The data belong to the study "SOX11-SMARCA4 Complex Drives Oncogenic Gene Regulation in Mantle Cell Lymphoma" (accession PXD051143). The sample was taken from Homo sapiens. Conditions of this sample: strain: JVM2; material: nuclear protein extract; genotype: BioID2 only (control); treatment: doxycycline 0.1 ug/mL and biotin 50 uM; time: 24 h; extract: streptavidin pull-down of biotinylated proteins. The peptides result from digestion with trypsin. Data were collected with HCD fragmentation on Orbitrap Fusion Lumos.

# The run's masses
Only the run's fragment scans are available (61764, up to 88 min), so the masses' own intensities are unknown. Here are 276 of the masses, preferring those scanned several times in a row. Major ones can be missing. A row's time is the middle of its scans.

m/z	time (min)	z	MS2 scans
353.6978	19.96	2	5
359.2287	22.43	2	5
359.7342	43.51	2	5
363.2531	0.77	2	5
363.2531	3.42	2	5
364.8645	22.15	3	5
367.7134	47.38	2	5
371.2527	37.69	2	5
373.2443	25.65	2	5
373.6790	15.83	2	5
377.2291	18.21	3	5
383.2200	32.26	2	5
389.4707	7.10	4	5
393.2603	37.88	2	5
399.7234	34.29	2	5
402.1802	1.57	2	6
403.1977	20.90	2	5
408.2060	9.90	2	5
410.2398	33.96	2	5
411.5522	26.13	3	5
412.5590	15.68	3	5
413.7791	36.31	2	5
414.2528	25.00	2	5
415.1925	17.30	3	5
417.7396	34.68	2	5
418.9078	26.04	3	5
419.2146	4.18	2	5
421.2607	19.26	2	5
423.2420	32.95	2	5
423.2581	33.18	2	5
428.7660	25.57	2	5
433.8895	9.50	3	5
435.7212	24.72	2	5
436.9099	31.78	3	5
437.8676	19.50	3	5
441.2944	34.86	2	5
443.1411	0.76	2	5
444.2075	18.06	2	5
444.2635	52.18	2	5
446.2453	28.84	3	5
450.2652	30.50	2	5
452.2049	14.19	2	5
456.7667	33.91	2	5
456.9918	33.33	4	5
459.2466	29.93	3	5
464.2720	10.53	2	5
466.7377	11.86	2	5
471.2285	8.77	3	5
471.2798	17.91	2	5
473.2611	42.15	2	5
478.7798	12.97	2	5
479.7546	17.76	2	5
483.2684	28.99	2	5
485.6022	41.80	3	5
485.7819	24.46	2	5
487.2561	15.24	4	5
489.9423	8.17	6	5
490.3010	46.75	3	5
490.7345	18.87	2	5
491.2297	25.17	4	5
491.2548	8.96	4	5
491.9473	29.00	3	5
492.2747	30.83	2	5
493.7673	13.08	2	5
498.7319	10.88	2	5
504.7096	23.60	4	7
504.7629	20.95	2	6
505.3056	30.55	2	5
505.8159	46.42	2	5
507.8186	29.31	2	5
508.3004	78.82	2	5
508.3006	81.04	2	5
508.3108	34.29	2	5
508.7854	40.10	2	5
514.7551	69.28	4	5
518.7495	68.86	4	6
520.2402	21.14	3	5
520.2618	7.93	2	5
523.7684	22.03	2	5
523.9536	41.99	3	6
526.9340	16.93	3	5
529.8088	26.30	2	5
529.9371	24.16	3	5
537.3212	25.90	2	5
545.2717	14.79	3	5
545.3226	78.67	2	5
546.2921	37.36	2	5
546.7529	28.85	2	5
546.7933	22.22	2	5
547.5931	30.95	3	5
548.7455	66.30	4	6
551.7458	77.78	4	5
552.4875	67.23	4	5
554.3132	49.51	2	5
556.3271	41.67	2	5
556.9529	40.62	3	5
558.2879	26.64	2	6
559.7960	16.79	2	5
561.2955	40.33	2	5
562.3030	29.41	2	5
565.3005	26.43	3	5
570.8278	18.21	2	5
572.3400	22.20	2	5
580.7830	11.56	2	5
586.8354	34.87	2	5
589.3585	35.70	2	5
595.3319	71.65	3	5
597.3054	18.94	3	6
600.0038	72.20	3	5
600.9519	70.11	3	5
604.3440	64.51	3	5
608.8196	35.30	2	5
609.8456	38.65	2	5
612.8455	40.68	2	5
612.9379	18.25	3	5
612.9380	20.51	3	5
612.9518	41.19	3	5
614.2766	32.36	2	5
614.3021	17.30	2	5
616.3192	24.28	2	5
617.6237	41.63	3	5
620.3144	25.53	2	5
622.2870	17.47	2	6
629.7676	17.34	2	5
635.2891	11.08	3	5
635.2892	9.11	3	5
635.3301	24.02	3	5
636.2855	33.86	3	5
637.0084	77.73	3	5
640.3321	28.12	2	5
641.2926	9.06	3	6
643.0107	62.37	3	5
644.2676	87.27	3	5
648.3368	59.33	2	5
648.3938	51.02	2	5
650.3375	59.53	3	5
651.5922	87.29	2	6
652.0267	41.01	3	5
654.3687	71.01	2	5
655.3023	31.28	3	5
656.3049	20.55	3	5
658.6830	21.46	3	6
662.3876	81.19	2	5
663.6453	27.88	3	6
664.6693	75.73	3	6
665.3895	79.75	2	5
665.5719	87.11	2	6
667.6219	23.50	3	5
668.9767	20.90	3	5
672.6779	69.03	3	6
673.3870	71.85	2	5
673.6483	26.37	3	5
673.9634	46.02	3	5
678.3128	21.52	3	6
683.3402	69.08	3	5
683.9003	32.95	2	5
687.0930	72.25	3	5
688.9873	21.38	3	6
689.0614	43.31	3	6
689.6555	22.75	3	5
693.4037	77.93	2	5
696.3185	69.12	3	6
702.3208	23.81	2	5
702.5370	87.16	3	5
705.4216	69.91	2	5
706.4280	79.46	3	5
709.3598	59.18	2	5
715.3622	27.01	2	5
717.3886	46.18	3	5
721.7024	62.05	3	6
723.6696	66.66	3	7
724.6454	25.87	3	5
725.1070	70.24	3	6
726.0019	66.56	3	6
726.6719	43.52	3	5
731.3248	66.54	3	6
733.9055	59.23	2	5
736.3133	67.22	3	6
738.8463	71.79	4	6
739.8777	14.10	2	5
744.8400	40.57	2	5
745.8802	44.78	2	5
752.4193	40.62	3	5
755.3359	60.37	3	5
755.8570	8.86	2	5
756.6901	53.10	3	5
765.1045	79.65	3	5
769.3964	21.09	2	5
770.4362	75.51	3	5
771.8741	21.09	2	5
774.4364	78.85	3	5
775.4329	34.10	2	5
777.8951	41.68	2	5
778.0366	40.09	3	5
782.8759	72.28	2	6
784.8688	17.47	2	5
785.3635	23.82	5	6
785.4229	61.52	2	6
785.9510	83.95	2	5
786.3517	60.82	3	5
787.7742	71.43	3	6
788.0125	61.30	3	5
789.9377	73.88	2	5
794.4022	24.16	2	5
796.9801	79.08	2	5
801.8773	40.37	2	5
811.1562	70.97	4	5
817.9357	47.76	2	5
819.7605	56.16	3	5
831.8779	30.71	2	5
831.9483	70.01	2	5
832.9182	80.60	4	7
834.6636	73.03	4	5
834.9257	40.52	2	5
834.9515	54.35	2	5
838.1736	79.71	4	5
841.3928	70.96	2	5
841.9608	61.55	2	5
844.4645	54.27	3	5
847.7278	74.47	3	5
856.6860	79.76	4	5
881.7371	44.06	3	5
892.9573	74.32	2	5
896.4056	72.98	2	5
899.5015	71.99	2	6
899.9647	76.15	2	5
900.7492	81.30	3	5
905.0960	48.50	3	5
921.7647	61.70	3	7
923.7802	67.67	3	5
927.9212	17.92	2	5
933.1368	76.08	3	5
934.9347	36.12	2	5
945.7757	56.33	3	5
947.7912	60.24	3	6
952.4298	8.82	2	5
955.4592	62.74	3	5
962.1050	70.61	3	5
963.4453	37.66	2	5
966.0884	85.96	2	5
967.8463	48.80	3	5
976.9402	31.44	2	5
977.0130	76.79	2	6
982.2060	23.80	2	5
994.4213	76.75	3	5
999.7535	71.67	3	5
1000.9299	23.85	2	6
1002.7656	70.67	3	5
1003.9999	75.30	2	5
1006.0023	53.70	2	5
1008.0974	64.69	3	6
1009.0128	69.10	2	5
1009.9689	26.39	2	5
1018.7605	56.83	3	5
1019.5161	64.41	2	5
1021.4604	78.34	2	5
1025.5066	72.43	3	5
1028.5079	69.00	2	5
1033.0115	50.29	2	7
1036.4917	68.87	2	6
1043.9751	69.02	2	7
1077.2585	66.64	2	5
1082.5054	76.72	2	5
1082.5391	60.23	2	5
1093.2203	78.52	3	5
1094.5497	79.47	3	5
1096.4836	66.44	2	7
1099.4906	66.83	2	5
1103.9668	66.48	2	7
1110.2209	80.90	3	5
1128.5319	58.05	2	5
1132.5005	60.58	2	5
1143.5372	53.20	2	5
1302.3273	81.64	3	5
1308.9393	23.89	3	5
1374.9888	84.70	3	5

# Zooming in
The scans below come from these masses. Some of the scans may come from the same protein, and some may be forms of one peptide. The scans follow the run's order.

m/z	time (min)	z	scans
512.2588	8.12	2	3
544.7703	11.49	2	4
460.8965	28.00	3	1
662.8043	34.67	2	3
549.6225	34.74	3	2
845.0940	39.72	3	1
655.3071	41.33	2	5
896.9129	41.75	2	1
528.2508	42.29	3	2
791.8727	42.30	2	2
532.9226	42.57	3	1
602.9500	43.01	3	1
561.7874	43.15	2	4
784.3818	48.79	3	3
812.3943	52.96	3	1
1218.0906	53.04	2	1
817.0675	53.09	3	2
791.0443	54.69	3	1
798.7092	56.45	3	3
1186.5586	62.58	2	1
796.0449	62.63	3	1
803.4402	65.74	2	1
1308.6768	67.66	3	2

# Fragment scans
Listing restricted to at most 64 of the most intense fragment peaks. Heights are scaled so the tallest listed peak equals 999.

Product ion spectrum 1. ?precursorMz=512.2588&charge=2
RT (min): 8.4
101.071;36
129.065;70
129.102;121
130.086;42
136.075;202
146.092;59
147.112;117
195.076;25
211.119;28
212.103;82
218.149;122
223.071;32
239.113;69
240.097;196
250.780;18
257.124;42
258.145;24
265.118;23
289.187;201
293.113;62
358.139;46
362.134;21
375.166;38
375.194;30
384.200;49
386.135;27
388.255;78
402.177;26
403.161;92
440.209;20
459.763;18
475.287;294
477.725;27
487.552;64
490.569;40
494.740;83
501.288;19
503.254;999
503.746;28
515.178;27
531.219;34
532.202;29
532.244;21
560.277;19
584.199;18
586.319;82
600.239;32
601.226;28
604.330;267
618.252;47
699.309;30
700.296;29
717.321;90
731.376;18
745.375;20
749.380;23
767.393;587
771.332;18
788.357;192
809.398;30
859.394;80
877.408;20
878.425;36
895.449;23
Proposed sequence: QQYESVAAK
Reliability: confident
Ions assigned: y1 = 147.11, y2 = 218.15, y3 = 289.19, y4 = 388.26, y5 = 475.29, y6 = 604.33, y7 = 767.39, y7++ = 384.20, y8 = 895.45, b2 = 257.12, b8 = 877.41, y1-H2O = 129.10, y1-NH3 = 130.09, y6-H2O = 586.32, y7-H2O = 749.38, y7-H2O++ = 375.19, y8-NH3 = 878.43, b2-H2O = 239.11, b2-NH3 = 240.10, b3-H2O = 402.18, b3-NH3 = 403.16, b4-H2O = 531.22, b4-NH3 = 532.20, b5-H2O = 618.25, b6-H2O = 717.32, b7-H2O = 788.36, b8-H2O = 859.39, a1 = 101.07, precursor-H2O++ = 503.25, precursor-NH3++ = 503.75, internal-SVA = 258.15, internal-YE-CO = 265.12, internal-YE = 293.11, imm(Y) = 136.08

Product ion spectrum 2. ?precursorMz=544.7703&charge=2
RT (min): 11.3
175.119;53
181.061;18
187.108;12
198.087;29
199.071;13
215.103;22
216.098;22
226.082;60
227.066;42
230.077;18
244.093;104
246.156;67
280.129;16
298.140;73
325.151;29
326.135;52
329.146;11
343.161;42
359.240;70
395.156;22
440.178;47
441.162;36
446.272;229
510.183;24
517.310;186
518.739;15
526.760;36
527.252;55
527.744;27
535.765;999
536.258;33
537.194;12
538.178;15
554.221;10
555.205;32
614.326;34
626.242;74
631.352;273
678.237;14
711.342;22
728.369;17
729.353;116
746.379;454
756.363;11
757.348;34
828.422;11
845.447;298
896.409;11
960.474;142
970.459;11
Proposed sequence: QDVDNASLAR
Reliability: confident
Ions assigned: y1 = 175.12, y2 = 246.16, y3 = 359.24, y4 = 446.27, y5 = 517.31, y6 = 631.35, y7 = 746.38, y8 = 845.45, y9 = 960.47, b2 = 244.09, b3 = 343.16, y6-NH3 = 614.33, y7-H2O = 728.37, y7-NH3 = 729.35, y8-NH3 = 828.42, b2-H2O = 226.08, b2-NH3 = 227.07, b3-H2O = 325.15, b3-NH3 = 326.14, b4-H2O = 440.18, b4-NH3 = 441.16, b5-H2O = 554.22, b5-NH3 = 555.21, b6-NH3 = 626.24, b9-H2O = 896.41, a2 = 216.10, precursor-H2O++ = 535.77, precursor-NH3++ = 536.26, internal-DV-CO = 187.11, internal-DV = 215.10, internal-DN = 230.08, internal-VDN = 329.15

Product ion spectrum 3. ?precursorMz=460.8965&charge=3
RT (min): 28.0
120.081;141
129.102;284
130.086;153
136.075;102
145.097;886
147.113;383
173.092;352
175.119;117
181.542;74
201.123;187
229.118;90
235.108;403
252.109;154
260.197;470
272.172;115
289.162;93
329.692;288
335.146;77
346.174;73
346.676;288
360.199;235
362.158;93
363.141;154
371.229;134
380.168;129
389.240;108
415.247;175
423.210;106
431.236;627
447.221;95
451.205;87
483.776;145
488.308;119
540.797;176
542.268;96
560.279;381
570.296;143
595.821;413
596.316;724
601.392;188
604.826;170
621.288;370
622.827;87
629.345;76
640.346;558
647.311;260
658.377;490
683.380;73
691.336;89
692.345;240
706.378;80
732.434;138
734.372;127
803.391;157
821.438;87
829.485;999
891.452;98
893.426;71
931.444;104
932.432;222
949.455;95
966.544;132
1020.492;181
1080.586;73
Proposed sequence: SK[Lactyl]FADLSEAANR
Reliability: doubtful
Ions assigned: y1 = 175.12, y2 = 289.16, y3 = 360.20, y4 = 431.24, y5 = 560.28, y6 = 647.31, b5 = 621.29, b6 = 734.37, y5-H2O = 542.27, b7-H2O = 803.39, b8-H2O = 932.43, a6 = 706.38, internal-FADL = 447.22, imm(F) = 120.08

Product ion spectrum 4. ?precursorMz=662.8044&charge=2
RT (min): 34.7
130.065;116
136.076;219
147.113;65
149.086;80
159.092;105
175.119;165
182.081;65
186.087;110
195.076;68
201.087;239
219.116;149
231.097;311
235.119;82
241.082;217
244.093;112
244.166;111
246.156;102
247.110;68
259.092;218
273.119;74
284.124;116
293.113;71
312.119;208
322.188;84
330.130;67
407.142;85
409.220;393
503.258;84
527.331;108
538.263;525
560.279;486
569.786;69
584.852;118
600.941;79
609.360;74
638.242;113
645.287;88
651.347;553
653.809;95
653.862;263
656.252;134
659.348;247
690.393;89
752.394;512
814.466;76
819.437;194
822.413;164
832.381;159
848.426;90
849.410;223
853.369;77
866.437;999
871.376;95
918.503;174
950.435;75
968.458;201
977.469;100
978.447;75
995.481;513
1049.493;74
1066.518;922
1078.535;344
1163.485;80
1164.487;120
Proposed sequence: EEAENTLQ[Deamidated]SFR
Reliability: confident
Ions assigned: y1 = 175.12, y2 = 322.19, y3 = 409.22, y4 = 538.26, y5 = 651.35, y6 = 752.39, y7 = 866.44, y8 = 995.48, y9 = 1066.52, b2 = 259.09, b3 = 330.13, y7-H2O = 848.43, y7-NH3 = 849.41, y8-H2O = 977.47, y8-NH3 = 978.45, y9-NH3 = 1049.49, b2-H2O = 241.08, b3-H2O = 312.12, b6-H2O = 656.25, a2 = 231.10, internal-EA = 201.09, internal-EN = 244.09

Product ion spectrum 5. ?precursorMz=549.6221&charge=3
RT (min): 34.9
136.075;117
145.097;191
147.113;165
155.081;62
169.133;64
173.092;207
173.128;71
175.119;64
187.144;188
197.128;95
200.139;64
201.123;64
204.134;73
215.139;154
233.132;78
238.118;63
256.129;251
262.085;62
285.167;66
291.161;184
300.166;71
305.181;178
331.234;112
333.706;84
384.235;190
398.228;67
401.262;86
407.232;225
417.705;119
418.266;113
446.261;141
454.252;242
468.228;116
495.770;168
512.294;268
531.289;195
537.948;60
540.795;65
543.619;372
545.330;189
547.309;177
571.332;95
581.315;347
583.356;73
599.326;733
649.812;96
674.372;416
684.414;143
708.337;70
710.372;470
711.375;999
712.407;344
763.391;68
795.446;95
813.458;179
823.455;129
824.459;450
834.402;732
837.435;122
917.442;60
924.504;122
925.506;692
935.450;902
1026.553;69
Proposed sequence: RQVQSLTC[Carbamidomethyl]EVDALK
Reliability: confident
Ions assigned: y1 = 147.11, y3 = 331.23, y4 = 446.26, y5 = 545.33, y6 = 674.37, y7 = 834.40, y7++ = 417.71, y8 = 935.45, y8++ = 468.23, b2 = 285.17, b3 = 384.24, b4 = 512.29, b5 = 599.33, b5++ = 300.17, b6 = 712.41, b7 = 813.46, b7++ = 407.23, y8-H2O = 917.44, b5-H2O = 581.32, b5-H2O++ = 291.16, b7-H2O = 795.45, b7-H2O++ = 398.23, b11-H2O++ = 649.81, a5 = 571.33, a6 = 684.41, precursor-H2O+++ = 543.62, internal-SL-CO = 173.13, internal-LT-CO = 187.14, internal-LT-H2O = 197.13, internal-SL = 201.12, internal-LT = 215.14, internal-TC[Carbamidomethyl] = 262.09

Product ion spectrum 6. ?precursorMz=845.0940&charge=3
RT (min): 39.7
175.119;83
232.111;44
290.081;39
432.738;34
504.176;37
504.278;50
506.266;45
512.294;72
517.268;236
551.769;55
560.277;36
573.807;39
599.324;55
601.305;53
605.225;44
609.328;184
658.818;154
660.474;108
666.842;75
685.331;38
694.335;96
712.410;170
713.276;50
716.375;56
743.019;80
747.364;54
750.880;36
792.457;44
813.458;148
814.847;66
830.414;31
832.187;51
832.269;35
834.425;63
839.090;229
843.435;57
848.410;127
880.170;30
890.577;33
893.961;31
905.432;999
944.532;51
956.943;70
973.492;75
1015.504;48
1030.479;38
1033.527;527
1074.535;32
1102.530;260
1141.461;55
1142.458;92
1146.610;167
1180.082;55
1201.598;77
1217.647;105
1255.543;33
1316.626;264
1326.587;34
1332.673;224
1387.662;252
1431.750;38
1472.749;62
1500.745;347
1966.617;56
Relative to scan 5, the neutral mass is about 886.42 Da heavier. Recurring here: scan 5's b4, b5, b6 and b7. Moved by the same mass: that scan's y1 to 1033.53 (y9 here), y3 to 1217.65 (y11 here), y4 to 1332.67 (y12 here), y5 to 1431.75 (y13 here).
Proposed sequence: RQVQSLTC[Carbamidomethyl]EVDALKGTNESLER
Reliability: confident
Ions assigned: y1 = 175.12, y4 = 504.28, y6 = 747.36, y7 = 848.41, y8 = 905.43, y9 = 1033.53, y9++ = 517.27, y10 = 1146.61, y10++ = 573.81, y11 = 1217.65, y11++ = 609.33, y12 = 1332.67, y12++ = 666.84, y13 = 1431.75, y13++ = 716.38, b4 = 512.29, b5 = 599.32, b6 = 712.41, b7 = 813.46, b8 = 973.49, b9 = 1102.53, b9++ = 551.77, b10 = 1201.60, b10++ = 601.31, b11 = 1316.63, b11++ = 658.82, b12 = 1387.66, b12++ = 694.34, b13 = 1500.75, b13++ = 750.88, b15++ = 843.44, b16++ = 893.96, b18++ = 1015.50, b21++ = 1180.08, b12-H2O++ = 685.33, b15-H2O++ = 834.43, a9 = 1074.54, a13 = 1472.75, precursor-H2O+++ = 839.09, internal-C[Carbamidomethyl]E = 290.08, internal-C[Carbamidomethyl]EVD = 504.18

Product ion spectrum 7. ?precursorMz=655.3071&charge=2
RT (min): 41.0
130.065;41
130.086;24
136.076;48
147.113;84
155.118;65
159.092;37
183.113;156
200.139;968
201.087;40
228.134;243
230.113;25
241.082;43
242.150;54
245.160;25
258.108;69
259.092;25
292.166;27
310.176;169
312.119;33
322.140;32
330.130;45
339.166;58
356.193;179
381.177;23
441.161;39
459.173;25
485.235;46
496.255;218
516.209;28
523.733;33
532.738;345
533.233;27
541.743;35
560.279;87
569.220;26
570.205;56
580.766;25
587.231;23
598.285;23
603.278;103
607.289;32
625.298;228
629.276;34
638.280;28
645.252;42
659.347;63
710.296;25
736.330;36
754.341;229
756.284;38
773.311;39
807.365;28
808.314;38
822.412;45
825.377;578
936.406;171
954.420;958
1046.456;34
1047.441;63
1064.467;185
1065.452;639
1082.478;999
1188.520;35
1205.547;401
Proposed sequence: NLQEAEEWYK
Reliability: confident
Ions assigned: y1 = 147.11, y2 = 310.18, y3 = 496.26, y4 = 625.30, y5 = 754.34, y6 = 825.38, y7 = 954.42, y8 = 1082.48, y8++ = 541.74, y9++ = 598.29, b2 = 228.13, b3 = 356.19, b4 = 485.24, y1-NH3 = 130.09, y2-H2O = 292.17, y4-H2O = 607.29, y5-H2O = 736.33, y6-H2O = 807.37, y7-H2O = 936.41, y8-H2O = 1064.47, y8-NH3 = 1065.45, y8-H2O++ = 532.74, y8-NH3++ = 533.23, b3-NH3 = 339.17, a2 = 200.14, internal-EA = 201.09, internal-QE-CO = 230.11, internal-EE-H2O = 241.08, internal-LQ = 242.15, internal-QE = 258.11, internal-EE = 259.09, internal-EAE-H2O = 312.12, internal-EAE = 330.13, internal-EAEE = 459.17, internal-AEEW = 516.21, imm(Y) = 136.08, imm(W) = 159.09

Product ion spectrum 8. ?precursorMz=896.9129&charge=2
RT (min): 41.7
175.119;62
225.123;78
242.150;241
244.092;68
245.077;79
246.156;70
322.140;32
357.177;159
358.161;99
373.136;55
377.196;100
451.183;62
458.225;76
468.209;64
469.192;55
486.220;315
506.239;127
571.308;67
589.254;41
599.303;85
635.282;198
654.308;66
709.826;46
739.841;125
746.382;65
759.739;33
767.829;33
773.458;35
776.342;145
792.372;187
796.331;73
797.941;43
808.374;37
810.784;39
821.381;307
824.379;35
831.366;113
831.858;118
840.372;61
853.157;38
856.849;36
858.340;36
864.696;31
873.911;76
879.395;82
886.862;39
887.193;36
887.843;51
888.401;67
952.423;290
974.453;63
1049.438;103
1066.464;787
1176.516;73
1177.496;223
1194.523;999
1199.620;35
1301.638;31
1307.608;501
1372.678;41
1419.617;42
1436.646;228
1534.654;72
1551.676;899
Proposed sequence: LQDEIQNMK[Carboxymethyl]EEMAR
Reliability: leaning
Ions assigned: y1 = 175.12, y2 = 246.16, y3 = 377.20, y4 = 506.24, y5 = 635.28, y6 = 821.38, y7 = 952.42, y8 = 1066.46, y9 = 1194.52, y10 = 1307.61, y10++ = 654.31, y11 = 1436.65, y12 = 1551.68, y12++ = 776.34, y13++ = 840.37, b2 = 242.15, b3 = 357.18, b4 = 486.22, b5 = 599.30, y8-NH3 = 1049.44, y9-H2O = 1176.52, y9-NH3 = 1177.50, y9-NH3++ = 589.25, y11-NH3 = 1419.62, y11-H2O++ = 709.83, y12-NH3 = 1534.65, y12-NH3++ = 767.83, y13-H2O++ = 831.37, y13-NH3++ = 831.86, b2-NH3 = 225.12, b4-H2O = 468.21, b4-NH3 = 469.19, b7-NH3 = 824.38, a4 = 458.23, a5 = 571.31, precursor-NH3++ = 888.40, internal-QD = 244.09, internal-DE = 245.08, internal-DEI = 358.16, internal-QDE = 373.14

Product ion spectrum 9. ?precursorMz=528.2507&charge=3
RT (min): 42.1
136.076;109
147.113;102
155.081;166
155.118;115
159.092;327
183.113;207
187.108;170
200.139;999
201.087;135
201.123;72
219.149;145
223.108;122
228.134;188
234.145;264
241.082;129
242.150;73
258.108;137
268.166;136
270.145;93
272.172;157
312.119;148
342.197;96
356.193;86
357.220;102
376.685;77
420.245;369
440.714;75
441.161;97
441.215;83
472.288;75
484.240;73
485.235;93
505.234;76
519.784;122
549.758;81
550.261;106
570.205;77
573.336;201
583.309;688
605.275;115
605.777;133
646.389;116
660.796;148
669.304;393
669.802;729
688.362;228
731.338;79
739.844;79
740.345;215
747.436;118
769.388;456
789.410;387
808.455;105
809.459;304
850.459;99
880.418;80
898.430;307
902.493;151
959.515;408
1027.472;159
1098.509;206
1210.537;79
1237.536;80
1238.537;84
Against scan 7, this peptide measures about 273.13 Da heavier. Shared peaks include scan 7's b2, b3, b4 and y1. Moved by the same mass: that scan's y2 to 583.31 (y4 here), y3 to 769.39 (y5 here), y4 to 898.43 (y6 here), y5 to 1027.47 (y7 here), y6 to 1098.51 (y8 here).
Proposed sequence: NLQEAEEWYK[Carboxymethyl]SK
Reliability: leaning
Ions assigned: y1 = 147.11, y2 = 234.15, y3 = 420.25, y4 = 583.31, y5 = 769.39, y6 = 898.43, y7 = 1027.47, y8 = 1098.51, y8++ = 549.76, b2 = 228.13, b3 = 356.19, b4 = 485.24, y5-NH3++ = 376.69, y6-H2O = 880.42, y6-H2O++ = 440.71, y7-H2O++ = 505.23, y9-H2O++ = 605.28, y10-H2O++ = 669.30, y10-NH3++ = 669.80, a2 = 200.14, internal-EA = 201.09, internal-LQ = 242.15, internal-QE = 258.11, imm(Y) = 136.08, imm(W) = 159.09, y6-H2O++ iso1 = 441.22, y8++ iso1 = 550.26, y9-H2O++ iso1 = 605.78

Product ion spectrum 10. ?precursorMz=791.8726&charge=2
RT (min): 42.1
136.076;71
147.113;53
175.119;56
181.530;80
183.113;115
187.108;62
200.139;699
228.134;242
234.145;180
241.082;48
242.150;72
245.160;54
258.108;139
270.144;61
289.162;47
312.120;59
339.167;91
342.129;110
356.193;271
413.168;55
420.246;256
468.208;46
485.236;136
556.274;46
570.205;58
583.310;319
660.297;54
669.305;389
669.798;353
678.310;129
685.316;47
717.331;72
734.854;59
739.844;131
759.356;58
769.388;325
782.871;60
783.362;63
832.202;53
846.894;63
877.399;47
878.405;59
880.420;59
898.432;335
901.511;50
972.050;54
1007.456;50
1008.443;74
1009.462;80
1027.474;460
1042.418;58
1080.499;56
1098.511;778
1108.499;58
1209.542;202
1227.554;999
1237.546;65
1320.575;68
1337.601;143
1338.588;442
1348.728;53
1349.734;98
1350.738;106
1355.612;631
Compared with scan 7, this peptide measures about 273.13 Da heavier. Shared peaks include scan 7's b2, b3, b4 and y1. Moved by the same mass: that scan's y2 to 583.31 (y4 here), y3 to 769.39 (y5 here), y4 to 898.43 (y6 here), y5 to 1027.47 (y7 here), y6 to 1098.51 (y8 here).
Proposed sequence: NLQEAEEWYK[Carboxymethyl]SK
Reliability: leaning
Ions assigned: y1 = 147.11, y2 = 234.15, y3 = 420.25, y4 = 583.31, y5 = 769.39, y6 = 898.43, y7 = 1027.47, y8 = 1098.51, y9 = 1227.55, y10 = 1355.61, y10++ = 678.31, y11++ = 734.85, b2 = 228.13, b3 = 356.19, b4 = 485.24, b5 = 556.27, b6 = 685.32, y6-H2O = 880.42, y7-H2O = 1009.46, y8-H2O = 1080.50, y9-H2O = 1209.54, y10-H2O = 1337.60, y10-NH3 = 1338.59, y10-H2O++ = 669.31, y10-NH3++ = 669.80, b3-NH3 = 339.17, b4-NH3 = 468.21, a2 = 200.14, precursor-H2O++ = 782.87, precursor-NH3++ = 783.36, internal-LQ = 242.15, internal-QE = 258.11, imm(Y) = 136.08

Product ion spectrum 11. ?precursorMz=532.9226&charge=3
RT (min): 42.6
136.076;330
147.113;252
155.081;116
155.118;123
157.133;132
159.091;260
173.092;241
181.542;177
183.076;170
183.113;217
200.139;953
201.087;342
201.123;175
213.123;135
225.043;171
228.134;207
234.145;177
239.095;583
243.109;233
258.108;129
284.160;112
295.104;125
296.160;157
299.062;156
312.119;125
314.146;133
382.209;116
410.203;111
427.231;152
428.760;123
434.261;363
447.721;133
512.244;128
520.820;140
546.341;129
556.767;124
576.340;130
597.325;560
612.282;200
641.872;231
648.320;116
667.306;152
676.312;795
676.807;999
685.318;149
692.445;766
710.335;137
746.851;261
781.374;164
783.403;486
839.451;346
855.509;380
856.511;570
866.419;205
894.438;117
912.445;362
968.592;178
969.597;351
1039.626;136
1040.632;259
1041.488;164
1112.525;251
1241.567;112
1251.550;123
Against scan 7, this peptide measures about 287.15 Da heavier. Shared peaks include scan 7's b2 and y1. Moved by the same mass: that scan's y2 to 597.33 (y4 here), y3 to 783.40 (y5 here), y4 to 912.45 (y6 here), y5 to 1041.49 (y7 here), y6 to 1112.53 (y8 here).
Proposed sequence: NLQEAEEWYK[Lactyl]SK
Reliability: leaning
Ions assigned: y1 = 147.11, y2 = 234.15, y3 = 434.26, y4 = 597.33, y5 = 783.40, y6 = 912.45, y7 = 1041.49, y8 = 1112.53, y8++ = 556.77, y9 = 1241.57, b2 = 228.13, b6 = 685.32, y6-H2O = 894.44, y6-H2O++ = 447.72, y7-H2O++ = 512.24, y9-H2O++ = 612.28, y10-H2O++ = 676.31, y10-NH3++ = 676.81, b6-H2O = 667.31, a2 = 200.14, internal-EA-CO = 173.09, internal-EA-H2O = 183.08, internal-EA = 201.09, internal-QE = 258.11, imm(Y) = 136.08, imm(W) = 159.09

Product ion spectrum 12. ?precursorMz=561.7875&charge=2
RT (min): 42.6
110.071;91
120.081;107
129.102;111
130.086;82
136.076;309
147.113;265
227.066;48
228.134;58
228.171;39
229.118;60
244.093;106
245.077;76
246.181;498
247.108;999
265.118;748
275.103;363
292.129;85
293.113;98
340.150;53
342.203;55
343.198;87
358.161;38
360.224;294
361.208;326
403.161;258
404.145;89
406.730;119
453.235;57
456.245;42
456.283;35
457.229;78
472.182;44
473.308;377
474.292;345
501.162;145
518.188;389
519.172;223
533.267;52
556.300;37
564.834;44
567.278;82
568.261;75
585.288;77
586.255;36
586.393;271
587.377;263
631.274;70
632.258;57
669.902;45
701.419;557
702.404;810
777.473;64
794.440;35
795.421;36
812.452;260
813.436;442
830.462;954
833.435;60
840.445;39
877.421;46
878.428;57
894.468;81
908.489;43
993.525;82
Proposed sequence: EYQDLLN[Deamidated]VK
Reliability: fairly confident
Ions assigned: y1 = 147.11, y2 = 246.18, y3 = 361.21, y4 = 474.29, y5 = 587.38, y6 = 702.40, y7 = 830.46, y8 = 993.53, b2 = 293.11, y1-H2O = 129.10, y1-NH3 = 130.09, y2-H2O = 228.17, y3-H2O = 343.20, y4-H2O = 456.28, y7-H2O = 812.45, y7-NH3 = 813.44, y7-H2O++ = 406.73, b2-H2O = 275.10, b3-H2O = 403.16, b3-NH3 = 404.15, b4-H2O = 518.19, b4-NH3 = 519.17, b5-H2O = 631.27, b5-NH3 = 632.26, a2 = 265.12, internal-DL = 229.12, internal-QD = 244.09, internal-YQ = 292.13, internal-DLL = 342.20, internal-DLLN[Deamidated] = 457.23, imm(Y) = 136.08

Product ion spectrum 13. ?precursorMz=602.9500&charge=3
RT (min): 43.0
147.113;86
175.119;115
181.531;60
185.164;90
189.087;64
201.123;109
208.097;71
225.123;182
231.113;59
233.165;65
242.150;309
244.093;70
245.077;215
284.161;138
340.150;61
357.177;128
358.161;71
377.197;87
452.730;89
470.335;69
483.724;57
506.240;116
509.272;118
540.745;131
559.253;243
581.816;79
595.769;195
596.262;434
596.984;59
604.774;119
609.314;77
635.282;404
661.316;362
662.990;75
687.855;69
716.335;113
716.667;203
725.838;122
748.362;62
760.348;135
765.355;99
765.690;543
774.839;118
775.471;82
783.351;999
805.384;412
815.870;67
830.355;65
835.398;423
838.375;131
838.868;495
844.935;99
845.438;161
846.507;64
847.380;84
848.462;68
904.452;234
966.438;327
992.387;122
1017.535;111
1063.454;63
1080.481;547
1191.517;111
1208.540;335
Proposed sequence: no peptide assigned

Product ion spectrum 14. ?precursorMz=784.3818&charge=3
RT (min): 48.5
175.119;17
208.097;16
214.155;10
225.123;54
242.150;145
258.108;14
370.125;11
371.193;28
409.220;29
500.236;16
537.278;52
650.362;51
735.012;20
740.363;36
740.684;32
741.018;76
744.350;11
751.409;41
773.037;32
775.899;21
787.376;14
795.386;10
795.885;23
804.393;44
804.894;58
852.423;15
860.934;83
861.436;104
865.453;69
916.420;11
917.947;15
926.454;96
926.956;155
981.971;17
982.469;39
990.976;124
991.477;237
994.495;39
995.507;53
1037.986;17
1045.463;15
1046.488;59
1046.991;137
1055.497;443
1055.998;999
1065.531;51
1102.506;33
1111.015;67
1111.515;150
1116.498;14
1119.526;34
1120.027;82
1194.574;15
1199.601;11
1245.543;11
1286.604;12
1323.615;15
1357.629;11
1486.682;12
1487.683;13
Proposed sequence: LQEEMLQREEAENTLQSFR
Reliability: confident
Ions assigned: y1 = 175.12, y3 = 409.22, y4 = 537.28, y5 = 650.36, y6 = 751.41, y7 = 865.45, y8 = 994.50, y9 = 1065.53, y10 = 1194.57, y11 = 1323.62, y12++ = 740.36, y13++ = 804.39, y14++ = 860.93, y15++ = 926.45, y16++ = 990.98, y17++ = 1055.50, y18++ = 1119.53, b2 = 242.15, b3 = 371.19, b4 = 500.24, b10 = 1286.60, b12 = 1486.68, y13-H2O++ = 795.39, y13-NH3++ = 795.89, y14-NH3++ = 852.42, y15-NH3++ = 917.95, y16-H2O++ = 981.97, y16-NH3++ = 982.47, y17-H2O++ = 1046.49, y17-NH3++ = 1046.99, y18-NH3++ = 1111.02, b2-NH3 = 225.12, a2 = 214.16, internal-QE = 258.11, y13++ iso1 = 804.89, y14++ iso1 = 861.44, y15++ iso1 = 926.96, y16++ iso1 = 991.48, y17++ iso1 = 1056.00, y18-NH3++ iso1 = 1111.52, y18++ iso1 = 1120.03, b12 iso1 = 1487.68

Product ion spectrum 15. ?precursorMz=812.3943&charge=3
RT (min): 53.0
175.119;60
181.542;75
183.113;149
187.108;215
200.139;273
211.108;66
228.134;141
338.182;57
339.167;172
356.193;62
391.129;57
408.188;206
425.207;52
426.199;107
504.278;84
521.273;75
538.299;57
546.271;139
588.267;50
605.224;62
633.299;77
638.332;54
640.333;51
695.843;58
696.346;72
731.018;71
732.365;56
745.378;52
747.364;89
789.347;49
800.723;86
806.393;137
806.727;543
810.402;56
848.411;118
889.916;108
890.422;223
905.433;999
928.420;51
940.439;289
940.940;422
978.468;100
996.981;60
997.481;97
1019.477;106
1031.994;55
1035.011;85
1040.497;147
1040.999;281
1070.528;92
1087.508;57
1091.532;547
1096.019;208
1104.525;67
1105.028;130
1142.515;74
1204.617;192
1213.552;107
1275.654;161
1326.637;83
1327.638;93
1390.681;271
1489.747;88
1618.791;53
Compared with scan 6, this peptide measures about 98.10 Da lighter. Recurring here: scan 6's y1, y4, y6, y7 and y8.
Proposed sequence: QVQSLTC[Carbamidomethyl]EVDALK[Carboxymethyl]GTNESLER
Reliability: leaning
Ions assigned: y1 = 175.12, y4 = 504.28, y6 = 747.36, y7 = 848.41, y8 = 905.43, y9 = 1091.53, y9++ = 546.27, y10 = 1204.62, y11 = 1275.65, y11++ = 638.33, y12 = 1390.68, y12++ = 695.84, y13 = 1489.75, y13++ = 745.38, y14 = 1618.79, y15++ = 889.92, y16++ = 940.44, y17++ = 996.98, y18++ = 1040.50, y19++ = 1104.53, b2 = 228.13, b3 = 356.19, y19-NH3++ = 1096.02, b2-NH3 = 211.11, b3-H2O = 338.18, b3-NH3 = 339.17, b4-NH3 = 426.20, b5-H2O = 538.30, b6-NH3 = 640.33, b8-H2O = 928.42, b10-H2O = 1142.52, b11-H2O = 1213.55, b12-H2O = 1326.64, a2 = 200.14, precursor-H2O+++ = 806.39, precursor-NH3+++ = 806.73, internal-TC[Carbamidomethyl]E = 391.13, y12++ iso1 = 696.35, y15++ iso1 = 890.42, y16++ iso1 = 940.94, y17++ iso1 = 997.48, y18++ iso1 = 1041.00, y19++ iso1 = 1105.03, b12-H2O iso1 = 1327.64

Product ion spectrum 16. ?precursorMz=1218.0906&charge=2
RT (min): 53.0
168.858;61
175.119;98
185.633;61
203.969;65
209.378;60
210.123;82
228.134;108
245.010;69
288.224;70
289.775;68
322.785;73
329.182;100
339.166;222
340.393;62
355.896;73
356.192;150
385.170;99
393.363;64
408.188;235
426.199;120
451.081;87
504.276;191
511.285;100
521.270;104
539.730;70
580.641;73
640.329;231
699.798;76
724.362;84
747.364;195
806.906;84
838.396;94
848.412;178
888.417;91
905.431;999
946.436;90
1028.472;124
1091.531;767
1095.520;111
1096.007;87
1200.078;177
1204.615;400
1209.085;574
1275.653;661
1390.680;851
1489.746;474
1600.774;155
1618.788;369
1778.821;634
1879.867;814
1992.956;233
Against scan 6, the neutral mass is about 98.09 Da lighter. Recurring here: scan 6's y1, y4, y6, y7 and y8.
Proposed sequence: QVQSLTC[Carbamidomethyl]EVDALK[Carboxymethyl]GTNESLER
Reliability: leaning
Ions assigned: y1 = 175.12, y4 = 504.28, y6 = 747.36, y7 = 848.41, y8 = 905.43, y9 = 1091.53, y10 = 1204.62, y11 = 1275.65, y12 = 1390.68, y13 = 1489.75, y14 = 1618.79, y15 = 1778.82, y16 = 1879.87, y17 = 1992.96, b2 = 228.13, b3 = 356.19, b8 = 946.44, y14-H2O = 1600.77, y19-H2O++ = 1095.52, y19-NH3++ = 1096.01, b2-H2O = 210.12, b3-NH3 = 339.17, b4-NH3 = 426.20, b6-NH3 = 640.33, b9-NH3 = 1028.47, precursor-H2O++ = 1209.09, internal-QSL = 329.18

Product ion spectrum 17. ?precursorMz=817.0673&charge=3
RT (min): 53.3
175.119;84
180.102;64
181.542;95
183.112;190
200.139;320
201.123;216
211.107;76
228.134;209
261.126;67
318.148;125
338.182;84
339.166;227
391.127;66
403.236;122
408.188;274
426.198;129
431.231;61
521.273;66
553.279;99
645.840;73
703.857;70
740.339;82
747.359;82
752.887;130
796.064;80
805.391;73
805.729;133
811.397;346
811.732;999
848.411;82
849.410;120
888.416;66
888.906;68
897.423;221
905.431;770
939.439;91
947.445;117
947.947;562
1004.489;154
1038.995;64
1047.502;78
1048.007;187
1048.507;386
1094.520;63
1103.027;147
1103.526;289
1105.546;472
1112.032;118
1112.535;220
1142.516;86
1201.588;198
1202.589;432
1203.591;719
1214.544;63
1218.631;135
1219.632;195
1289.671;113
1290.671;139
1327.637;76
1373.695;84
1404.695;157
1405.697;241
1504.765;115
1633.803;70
Relative to scan 6, the neutral mass is about 84.08 Da lighter. The peaks in common include scan 6's y1, y6, y7 and y8.
Proposed sequence: QVQSLTC[Carbamidomethyl]EVDALK[Lactyl]GTNESLER
Reliability: leaning
Ions assigned: y1 = 175.12, y6 = 747.36, y7 = 848.41, y8 = 905.43, y9 = 1105.55, y9++ = 553.28, y10 = 1218.63, y11 = 1289.67, y12 = 1404.70, y16++ = 947.45, y18++ = 1047.50, b2 = 228.13, y18-NH3++ = 1039.00, y19-NH3++ = 1103.03, b2-NH3 = 211.11, b3-H2O = 338.18, b3-NH3 = 339.17, b4-NH3 = 426.20, b10-H2O = 1142.52, b11-NH3 = 1214.54, a2 = 200.14, precursor-NH3+++ = 811.40, internal-TC[Carbamidomethyl]E = 391.13, y18++ iso1 = 1048.01, y18++ iso2 = 1048.51, y19-NH3++ iso1 = 1103.53, y10 iso1 = 1219.63, y11 iso1 = 1290.67, y12 iso1 = 1405.70

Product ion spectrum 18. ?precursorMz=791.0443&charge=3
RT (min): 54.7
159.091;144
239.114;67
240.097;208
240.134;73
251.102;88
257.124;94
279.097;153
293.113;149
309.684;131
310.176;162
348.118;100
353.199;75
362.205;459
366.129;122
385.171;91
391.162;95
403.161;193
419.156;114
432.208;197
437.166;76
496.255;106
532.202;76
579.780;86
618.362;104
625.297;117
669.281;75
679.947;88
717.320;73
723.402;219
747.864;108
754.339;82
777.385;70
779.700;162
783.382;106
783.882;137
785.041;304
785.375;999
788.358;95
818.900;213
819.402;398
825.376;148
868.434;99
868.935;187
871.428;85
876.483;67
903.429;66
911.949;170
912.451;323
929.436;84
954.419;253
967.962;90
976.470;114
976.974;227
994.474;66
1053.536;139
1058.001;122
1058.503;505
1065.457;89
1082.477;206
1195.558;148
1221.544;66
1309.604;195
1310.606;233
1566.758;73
Compared with scan 7, the neutral mass is about 1061.51 Da heavier. Shared peaks include scan 7's y2, y3, y4, y5, y6, y7 and y8.
Proposed sequence: QQYESVAAK[Carbamidomethyl]NLQEAEEWYK
Reliability: fairly confident
Ions assigned: y2 = 310.18, y3 = 496.26, y4 = 625.30, y5 = 754.34, y6 = 825.38, y7 = 954.42, y8 = 1082.48, y9 = 1195.56, y10 = 1309.60, y11++ = 747.86, y12++ = 783.38, y13++ = 818.90, y14++ = 868.43, y15++ = 911.95, y16++ = 976.47, y17++ = 1058.00, b2 = 257.12, y8-NH3 = 1065.46, y15-NH3++ = 903.43, y16-NH3++ = 967.96, b2-H2O = 239.11, b2-NH3 = 240.10, b3-NH3 = 403.16, b4-NH3 = 532.20, b6-H2O = 717.32, b7-H2O = 788.36, b10-H2O++ = 579.78, b16-H2O++ = 929.44, precursor-H2O+++ = 785.04, precursor-NH3+++ = 785.38, internal-YE = 293.11, imm(W) = 159.09, y12++ iso1 = 783.88, y13++ iso1 = 819.40, y14++ iso1 = 868.94, y15++ iso1 = 912.45, y16++ iso1 = 976.97, y10 iso1 = 1310.61

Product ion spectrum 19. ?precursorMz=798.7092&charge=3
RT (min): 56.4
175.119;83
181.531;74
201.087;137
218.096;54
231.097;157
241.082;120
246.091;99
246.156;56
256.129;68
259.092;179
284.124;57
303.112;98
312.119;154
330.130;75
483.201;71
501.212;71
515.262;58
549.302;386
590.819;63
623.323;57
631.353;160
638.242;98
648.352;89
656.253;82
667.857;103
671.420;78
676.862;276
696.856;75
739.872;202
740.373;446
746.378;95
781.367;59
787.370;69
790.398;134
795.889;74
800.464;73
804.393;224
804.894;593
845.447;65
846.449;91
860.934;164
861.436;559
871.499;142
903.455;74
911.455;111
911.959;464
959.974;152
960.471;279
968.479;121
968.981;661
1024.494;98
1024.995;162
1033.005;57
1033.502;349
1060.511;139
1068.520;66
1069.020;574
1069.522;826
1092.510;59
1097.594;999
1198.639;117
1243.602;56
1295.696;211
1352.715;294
Compared with scan 4, this peptide measures about 1069.51 Da heavier. Shared peaks include that scan's b2, b3 and y1.
Proposed sequence: EEAENTLQSFRQ[Deamidated]DVDNASLAR
Reliability: tentative
Alternatives: EEAENTLQ[Deamidated]SFRQDVDNASLAR, doubtful
Localization is not certain.
Ions assigned (top candidate): y1 = 175.12, y2 = 246.16, y6 = 631.35, y7 = 746.38, y8 = 845.45, y9 = 960.47, y14++ = 804.39, y15++ = 860.93, y16++ = 911.46, y17++ = 968.48, y18++ = 1033.01, y19++ = 1068.52, b2 = 259.09, b3 = 330.13, y17-NH3++ = 959.97, y18-NH3++ = 1024.49, b2-H2O = 241.08, b3-H2O = 312.12, b6-H2O = 656.25, a2 = 231.10, y18-NH3++ iso1 = 1025.00

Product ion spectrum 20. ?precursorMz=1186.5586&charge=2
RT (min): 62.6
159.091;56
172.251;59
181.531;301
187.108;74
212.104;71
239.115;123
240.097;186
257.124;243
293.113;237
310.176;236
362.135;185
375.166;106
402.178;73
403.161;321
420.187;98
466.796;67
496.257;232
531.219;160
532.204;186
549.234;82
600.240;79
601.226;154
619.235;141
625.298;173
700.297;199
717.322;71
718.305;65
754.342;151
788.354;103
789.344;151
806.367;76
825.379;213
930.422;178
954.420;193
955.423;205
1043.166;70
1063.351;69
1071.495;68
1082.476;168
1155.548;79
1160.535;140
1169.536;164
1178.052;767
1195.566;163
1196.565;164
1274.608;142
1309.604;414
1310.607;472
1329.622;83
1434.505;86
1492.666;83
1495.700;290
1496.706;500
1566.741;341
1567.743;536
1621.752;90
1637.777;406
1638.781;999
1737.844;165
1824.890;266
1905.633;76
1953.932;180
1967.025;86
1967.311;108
Compared with scan 18, this peptide measures about 0.99 Da heavier. Shared peaks include scan 18's y3, y4, y5, y6, y7, y8, y9 and y10.
Proposed sequence: QQYESVAAK[Carboxymethyl]NLQEAEEWYK
Reliability: leaning
Ions assigned: y2 = 310.18, y3 = 496.26, y4 = 625.30, y5 = 754.34, y6 = 825.38, y7 = 954.42, y8 = 1082.48, y9 = 1195.57, y10 = 1309.60, y11 = 1495.70, y12 = 1566.74, y13 = 1637.78, b2 = 257.12, b3 = 420.19, b4 = 549.23, b7 = 806.37, b2-H2O = 239.12, b2-NH3 = 240.10, b3-H2O = 402.18, b3-NH3 = 403.16, b4-H2O = 531.22, b4-NH3 = 532.20, b5-NH3 = 619.24, b6-H2O = 717.32, b6-NH3 = 718.31, b7-H2O = 788.35, b7-NH3 = 789.34, b16-NH3++ = 930.42, precursor-NH3++ = 1178.05, internal-SV = 187.11, internal-YE = 293.11, imm(W) = 159.09, y7 iso1 = 955.42, y9 iso1 = 1196.57, y10 iso1 = 1310.61, y11 iso1 = 1496.71, y12 iso1 = 1567.74

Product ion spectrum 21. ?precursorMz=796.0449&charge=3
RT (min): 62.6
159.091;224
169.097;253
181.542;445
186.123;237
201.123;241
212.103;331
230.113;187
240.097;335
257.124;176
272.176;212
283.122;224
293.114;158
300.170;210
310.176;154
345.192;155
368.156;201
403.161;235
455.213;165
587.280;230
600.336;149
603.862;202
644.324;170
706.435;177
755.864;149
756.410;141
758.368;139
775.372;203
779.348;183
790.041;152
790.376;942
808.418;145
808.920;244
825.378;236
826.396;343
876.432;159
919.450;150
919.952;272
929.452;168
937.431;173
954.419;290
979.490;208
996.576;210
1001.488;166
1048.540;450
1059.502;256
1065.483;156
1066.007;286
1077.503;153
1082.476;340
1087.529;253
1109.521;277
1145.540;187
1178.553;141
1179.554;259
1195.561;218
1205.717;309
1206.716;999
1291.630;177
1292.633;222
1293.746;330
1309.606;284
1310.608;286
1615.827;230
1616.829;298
Proposed sequence: QQYESVAAK[Lactyl]NLQEAEEWYK
Reliability: doubtful
Ions assigned: y2 = 310.18, y6 = 825.38, y7 = 954.42, y8 = 1082.48, y9 = 1195.56, y10 = 1309.61, y13++ = 826.40, y15++ = 919.45, b2 = 257.12, b2-NH3 = 240.10, b3-NH3 = 403.16, b9-H2O = 1059.50, b10-H2O++ = 587.28, b16-NH3++ = 937.43, precursor-H2O+++ = 790.04, precursor-NH3+++ = 790.38, imm(W) = 159.09, y15++ iso1 = 919.95, y10 iso1 = 1310.61

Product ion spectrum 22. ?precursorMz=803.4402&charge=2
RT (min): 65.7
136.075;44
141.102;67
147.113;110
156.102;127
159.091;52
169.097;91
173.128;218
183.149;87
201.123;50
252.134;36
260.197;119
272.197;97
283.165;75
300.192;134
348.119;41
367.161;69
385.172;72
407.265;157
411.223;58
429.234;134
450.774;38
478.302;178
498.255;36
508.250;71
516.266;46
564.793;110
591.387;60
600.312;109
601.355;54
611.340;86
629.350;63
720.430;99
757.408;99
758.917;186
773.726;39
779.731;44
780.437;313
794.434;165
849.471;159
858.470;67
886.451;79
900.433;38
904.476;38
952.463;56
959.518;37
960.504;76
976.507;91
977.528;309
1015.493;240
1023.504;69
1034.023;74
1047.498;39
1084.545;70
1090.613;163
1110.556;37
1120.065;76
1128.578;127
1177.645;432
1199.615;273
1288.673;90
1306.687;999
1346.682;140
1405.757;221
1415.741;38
Proposed sequence: K[Lactyl]VESLQEEIAFLK
Reliability: tentative
Ions assigned: y1 = 147.11, y2 = 260.20, y3 = 407.27, y4 = 478.30, y5 = 591.39, y6 = 720.43, y7 = 849.47, y8 = 977.53, y9 = 1090.61, y10 = 1177.65, y11 = 1306.69, y12 = 1405.76, b2 = 300.19, b3 = 429.23, b4 = 516.27, b5 = 629.35, b6 = 757.41, b7 = 886.45, b8 = 1015.49, b8++ = 508.25, b9 = 1128.58, b9++ = 564.79, b10 = 1199.62, b10++ = 600.31, b11 = 1346.68, y8-H2O = 959.52, y8-NH3 = 960.50, y11-H2O = 1288.67, b2-NH3 = 283.17, b3-H2O = 411.22, b4-H2O = 498.26, b5-H2O = 611.34, a1 = 173.13, a2 = 272.20, a5 = 601.36, precursor-H2O++ = 794.43, internal-SL = 201.12

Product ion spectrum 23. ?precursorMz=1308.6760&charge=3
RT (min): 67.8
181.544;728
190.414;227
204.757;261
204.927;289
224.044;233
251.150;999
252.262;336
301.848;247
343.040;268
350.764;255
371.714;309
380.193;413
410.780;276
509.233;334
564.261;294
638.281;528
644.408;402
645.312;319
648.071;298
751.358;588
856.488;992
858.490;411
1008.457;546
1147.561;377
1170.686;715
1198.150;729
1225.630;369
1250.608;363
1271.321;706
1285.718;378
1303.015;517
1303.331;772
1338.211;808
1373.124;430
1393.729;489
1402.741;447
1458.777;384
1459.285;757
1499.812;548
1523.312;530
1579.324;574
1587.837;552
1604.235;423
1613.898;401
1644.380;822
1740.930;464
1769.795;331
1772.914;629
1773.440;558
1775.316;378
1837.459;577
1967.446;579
Proposed sequence: LHEEEIQELQAQIQ[Deamidated]EQHVQIDVDVSKPDLTAALR
Reliability: doubtful
Alternatives: LHEEEIQELQAQIQEQ[Deamidated]HVQIDVDVSKPDLTAALR, doubtful; LHEEEIQELQAQ[Deamidated]IQEQHVQIDVDVSKPDLTAALR, doubtful; LHEEEIQELQ[Deamidated]AQIQEQHVQIDVDVSKPDLTAALR, doubtful
Localization is not certain.
Ions assigned (top candidate): y6 = 644.41, y8 = 856.49, y11 = 1170.69, y12 = 1285.72, y14 = 1499.81, y16 = 1740.93, y24++ = 1338.21, y26++ = 1458.78, y27++ = 1523.31, y31++ = 1772.91, y32++ = 1837.46, b2 = 251.15, b3 = 380.19, b4 = 509.23, b5 = 638.28, b6 = 751.36, b8 = 1008.46, y7-NH3++ = 371.71, y25-NH3++ = 1393.73, b19-H2O++ = 1147.56, precursor-NH3+++ = 1303.02, y26++ iso1 = 1459.29

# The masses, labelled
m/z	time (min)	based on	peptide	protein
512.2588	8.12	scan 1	QQYESVAAK	VIM
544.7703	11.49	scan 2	QDVDNASLAR	VIM
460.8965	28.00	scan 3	SK[Lactyl]FADLSEAANR (only a guess)	VIM, if the peptide is right
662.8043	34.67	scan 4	EEAENTLQ[Deamidated]SFR	VIM
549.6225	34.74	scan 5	RQVQSLTC[Carbamidomethyl]EVDALK	VIM
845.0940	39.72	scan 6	RQVQSLTC[Carbamidomethyl]EVDALKGTNESLER	VIM
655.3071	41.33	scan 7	NLQEAEEWYK	VIM (or a close relative)
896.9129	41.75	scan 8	LQDEIQNMK[Carboxymethyl]EEMAR (uncertain)	VIM, if the peptide is right
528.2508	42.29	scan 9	NLQEAEEWYK[Carboxymethyl]SK (uncertain)	VIM (or a close relative), if the peptide is right
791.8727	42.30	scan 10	NLQEAEEWYK[Carboxymethyl]SK (uncertain)	VIM (or a close relative), if the peptide is right
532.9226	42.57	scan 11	NLQEAEEWYK[Lactyl]SK (uncertain)	VIM (or a close relative), if the peptide is right
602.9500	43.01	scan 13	no label	-
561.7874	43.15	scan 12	EYQDLLN[Deamidated]VK	VIM (or a close relative)
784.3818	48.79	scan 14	LQEEMLQREEAENTLQSFR	VIM
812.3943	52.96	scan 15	QVQSLTC[Carbamidomethyl]EVDALK[Carboxymethyl]GTNESLER (uncertain)	VIM, if the peptide is right
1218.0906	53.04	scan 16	QVQSLTC[Carbamidomethyl]EVDALK[Carboxymethyl]GTNESLER (uncertain)	VIM, if the peptide is right
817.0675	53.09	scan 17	QVQSLTC[Carbamidomethyl]EVDALK[Lactyl]GTNESLER (uncertain)	VIM, if the peptide is right
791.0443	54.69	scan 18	QQYESVAAK[Carbamidomethyl]NLQEAEEWYK	VIM
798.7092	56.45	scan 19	EEAENTLQSFRQ[Deamidated]DVDNASLAR (site uncertain)	VIM
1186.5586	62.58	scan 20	QQYESVAAK[Carboxymethyl]NLQEAEEWYK (uncertain)	VIM, if the peptide is right
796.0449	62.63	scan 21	QQYESVAAK[Lactyl]NLQEAEEWYK (only a guess)	VIM, if the peptide is right
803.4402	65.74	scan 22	K[Lactyl]VESLQEEIAFLK (uncertain)	VIM, if the peptide is right
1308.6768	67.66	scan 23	LHEEEIQELQAQIQ[Deamidated]EQHVQIDVDVSKPDLTAALR (only a guess)	VIM, if the peptide is right

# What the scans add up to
- Scans 1, 2, 4, 5, 6, 7, 12, 14, 18 and 19: 10 peptides of Vimentin (VIM, P08670). These scans cover residues 189-217, 274-292, 321-342 and 382-390 of its 466 residues. 2 of the peptides could also come from a close relative. Scans 3, 8, 9, 10, 11, 15, 16, 17, 20, 21, 22 and 23 may belong here too.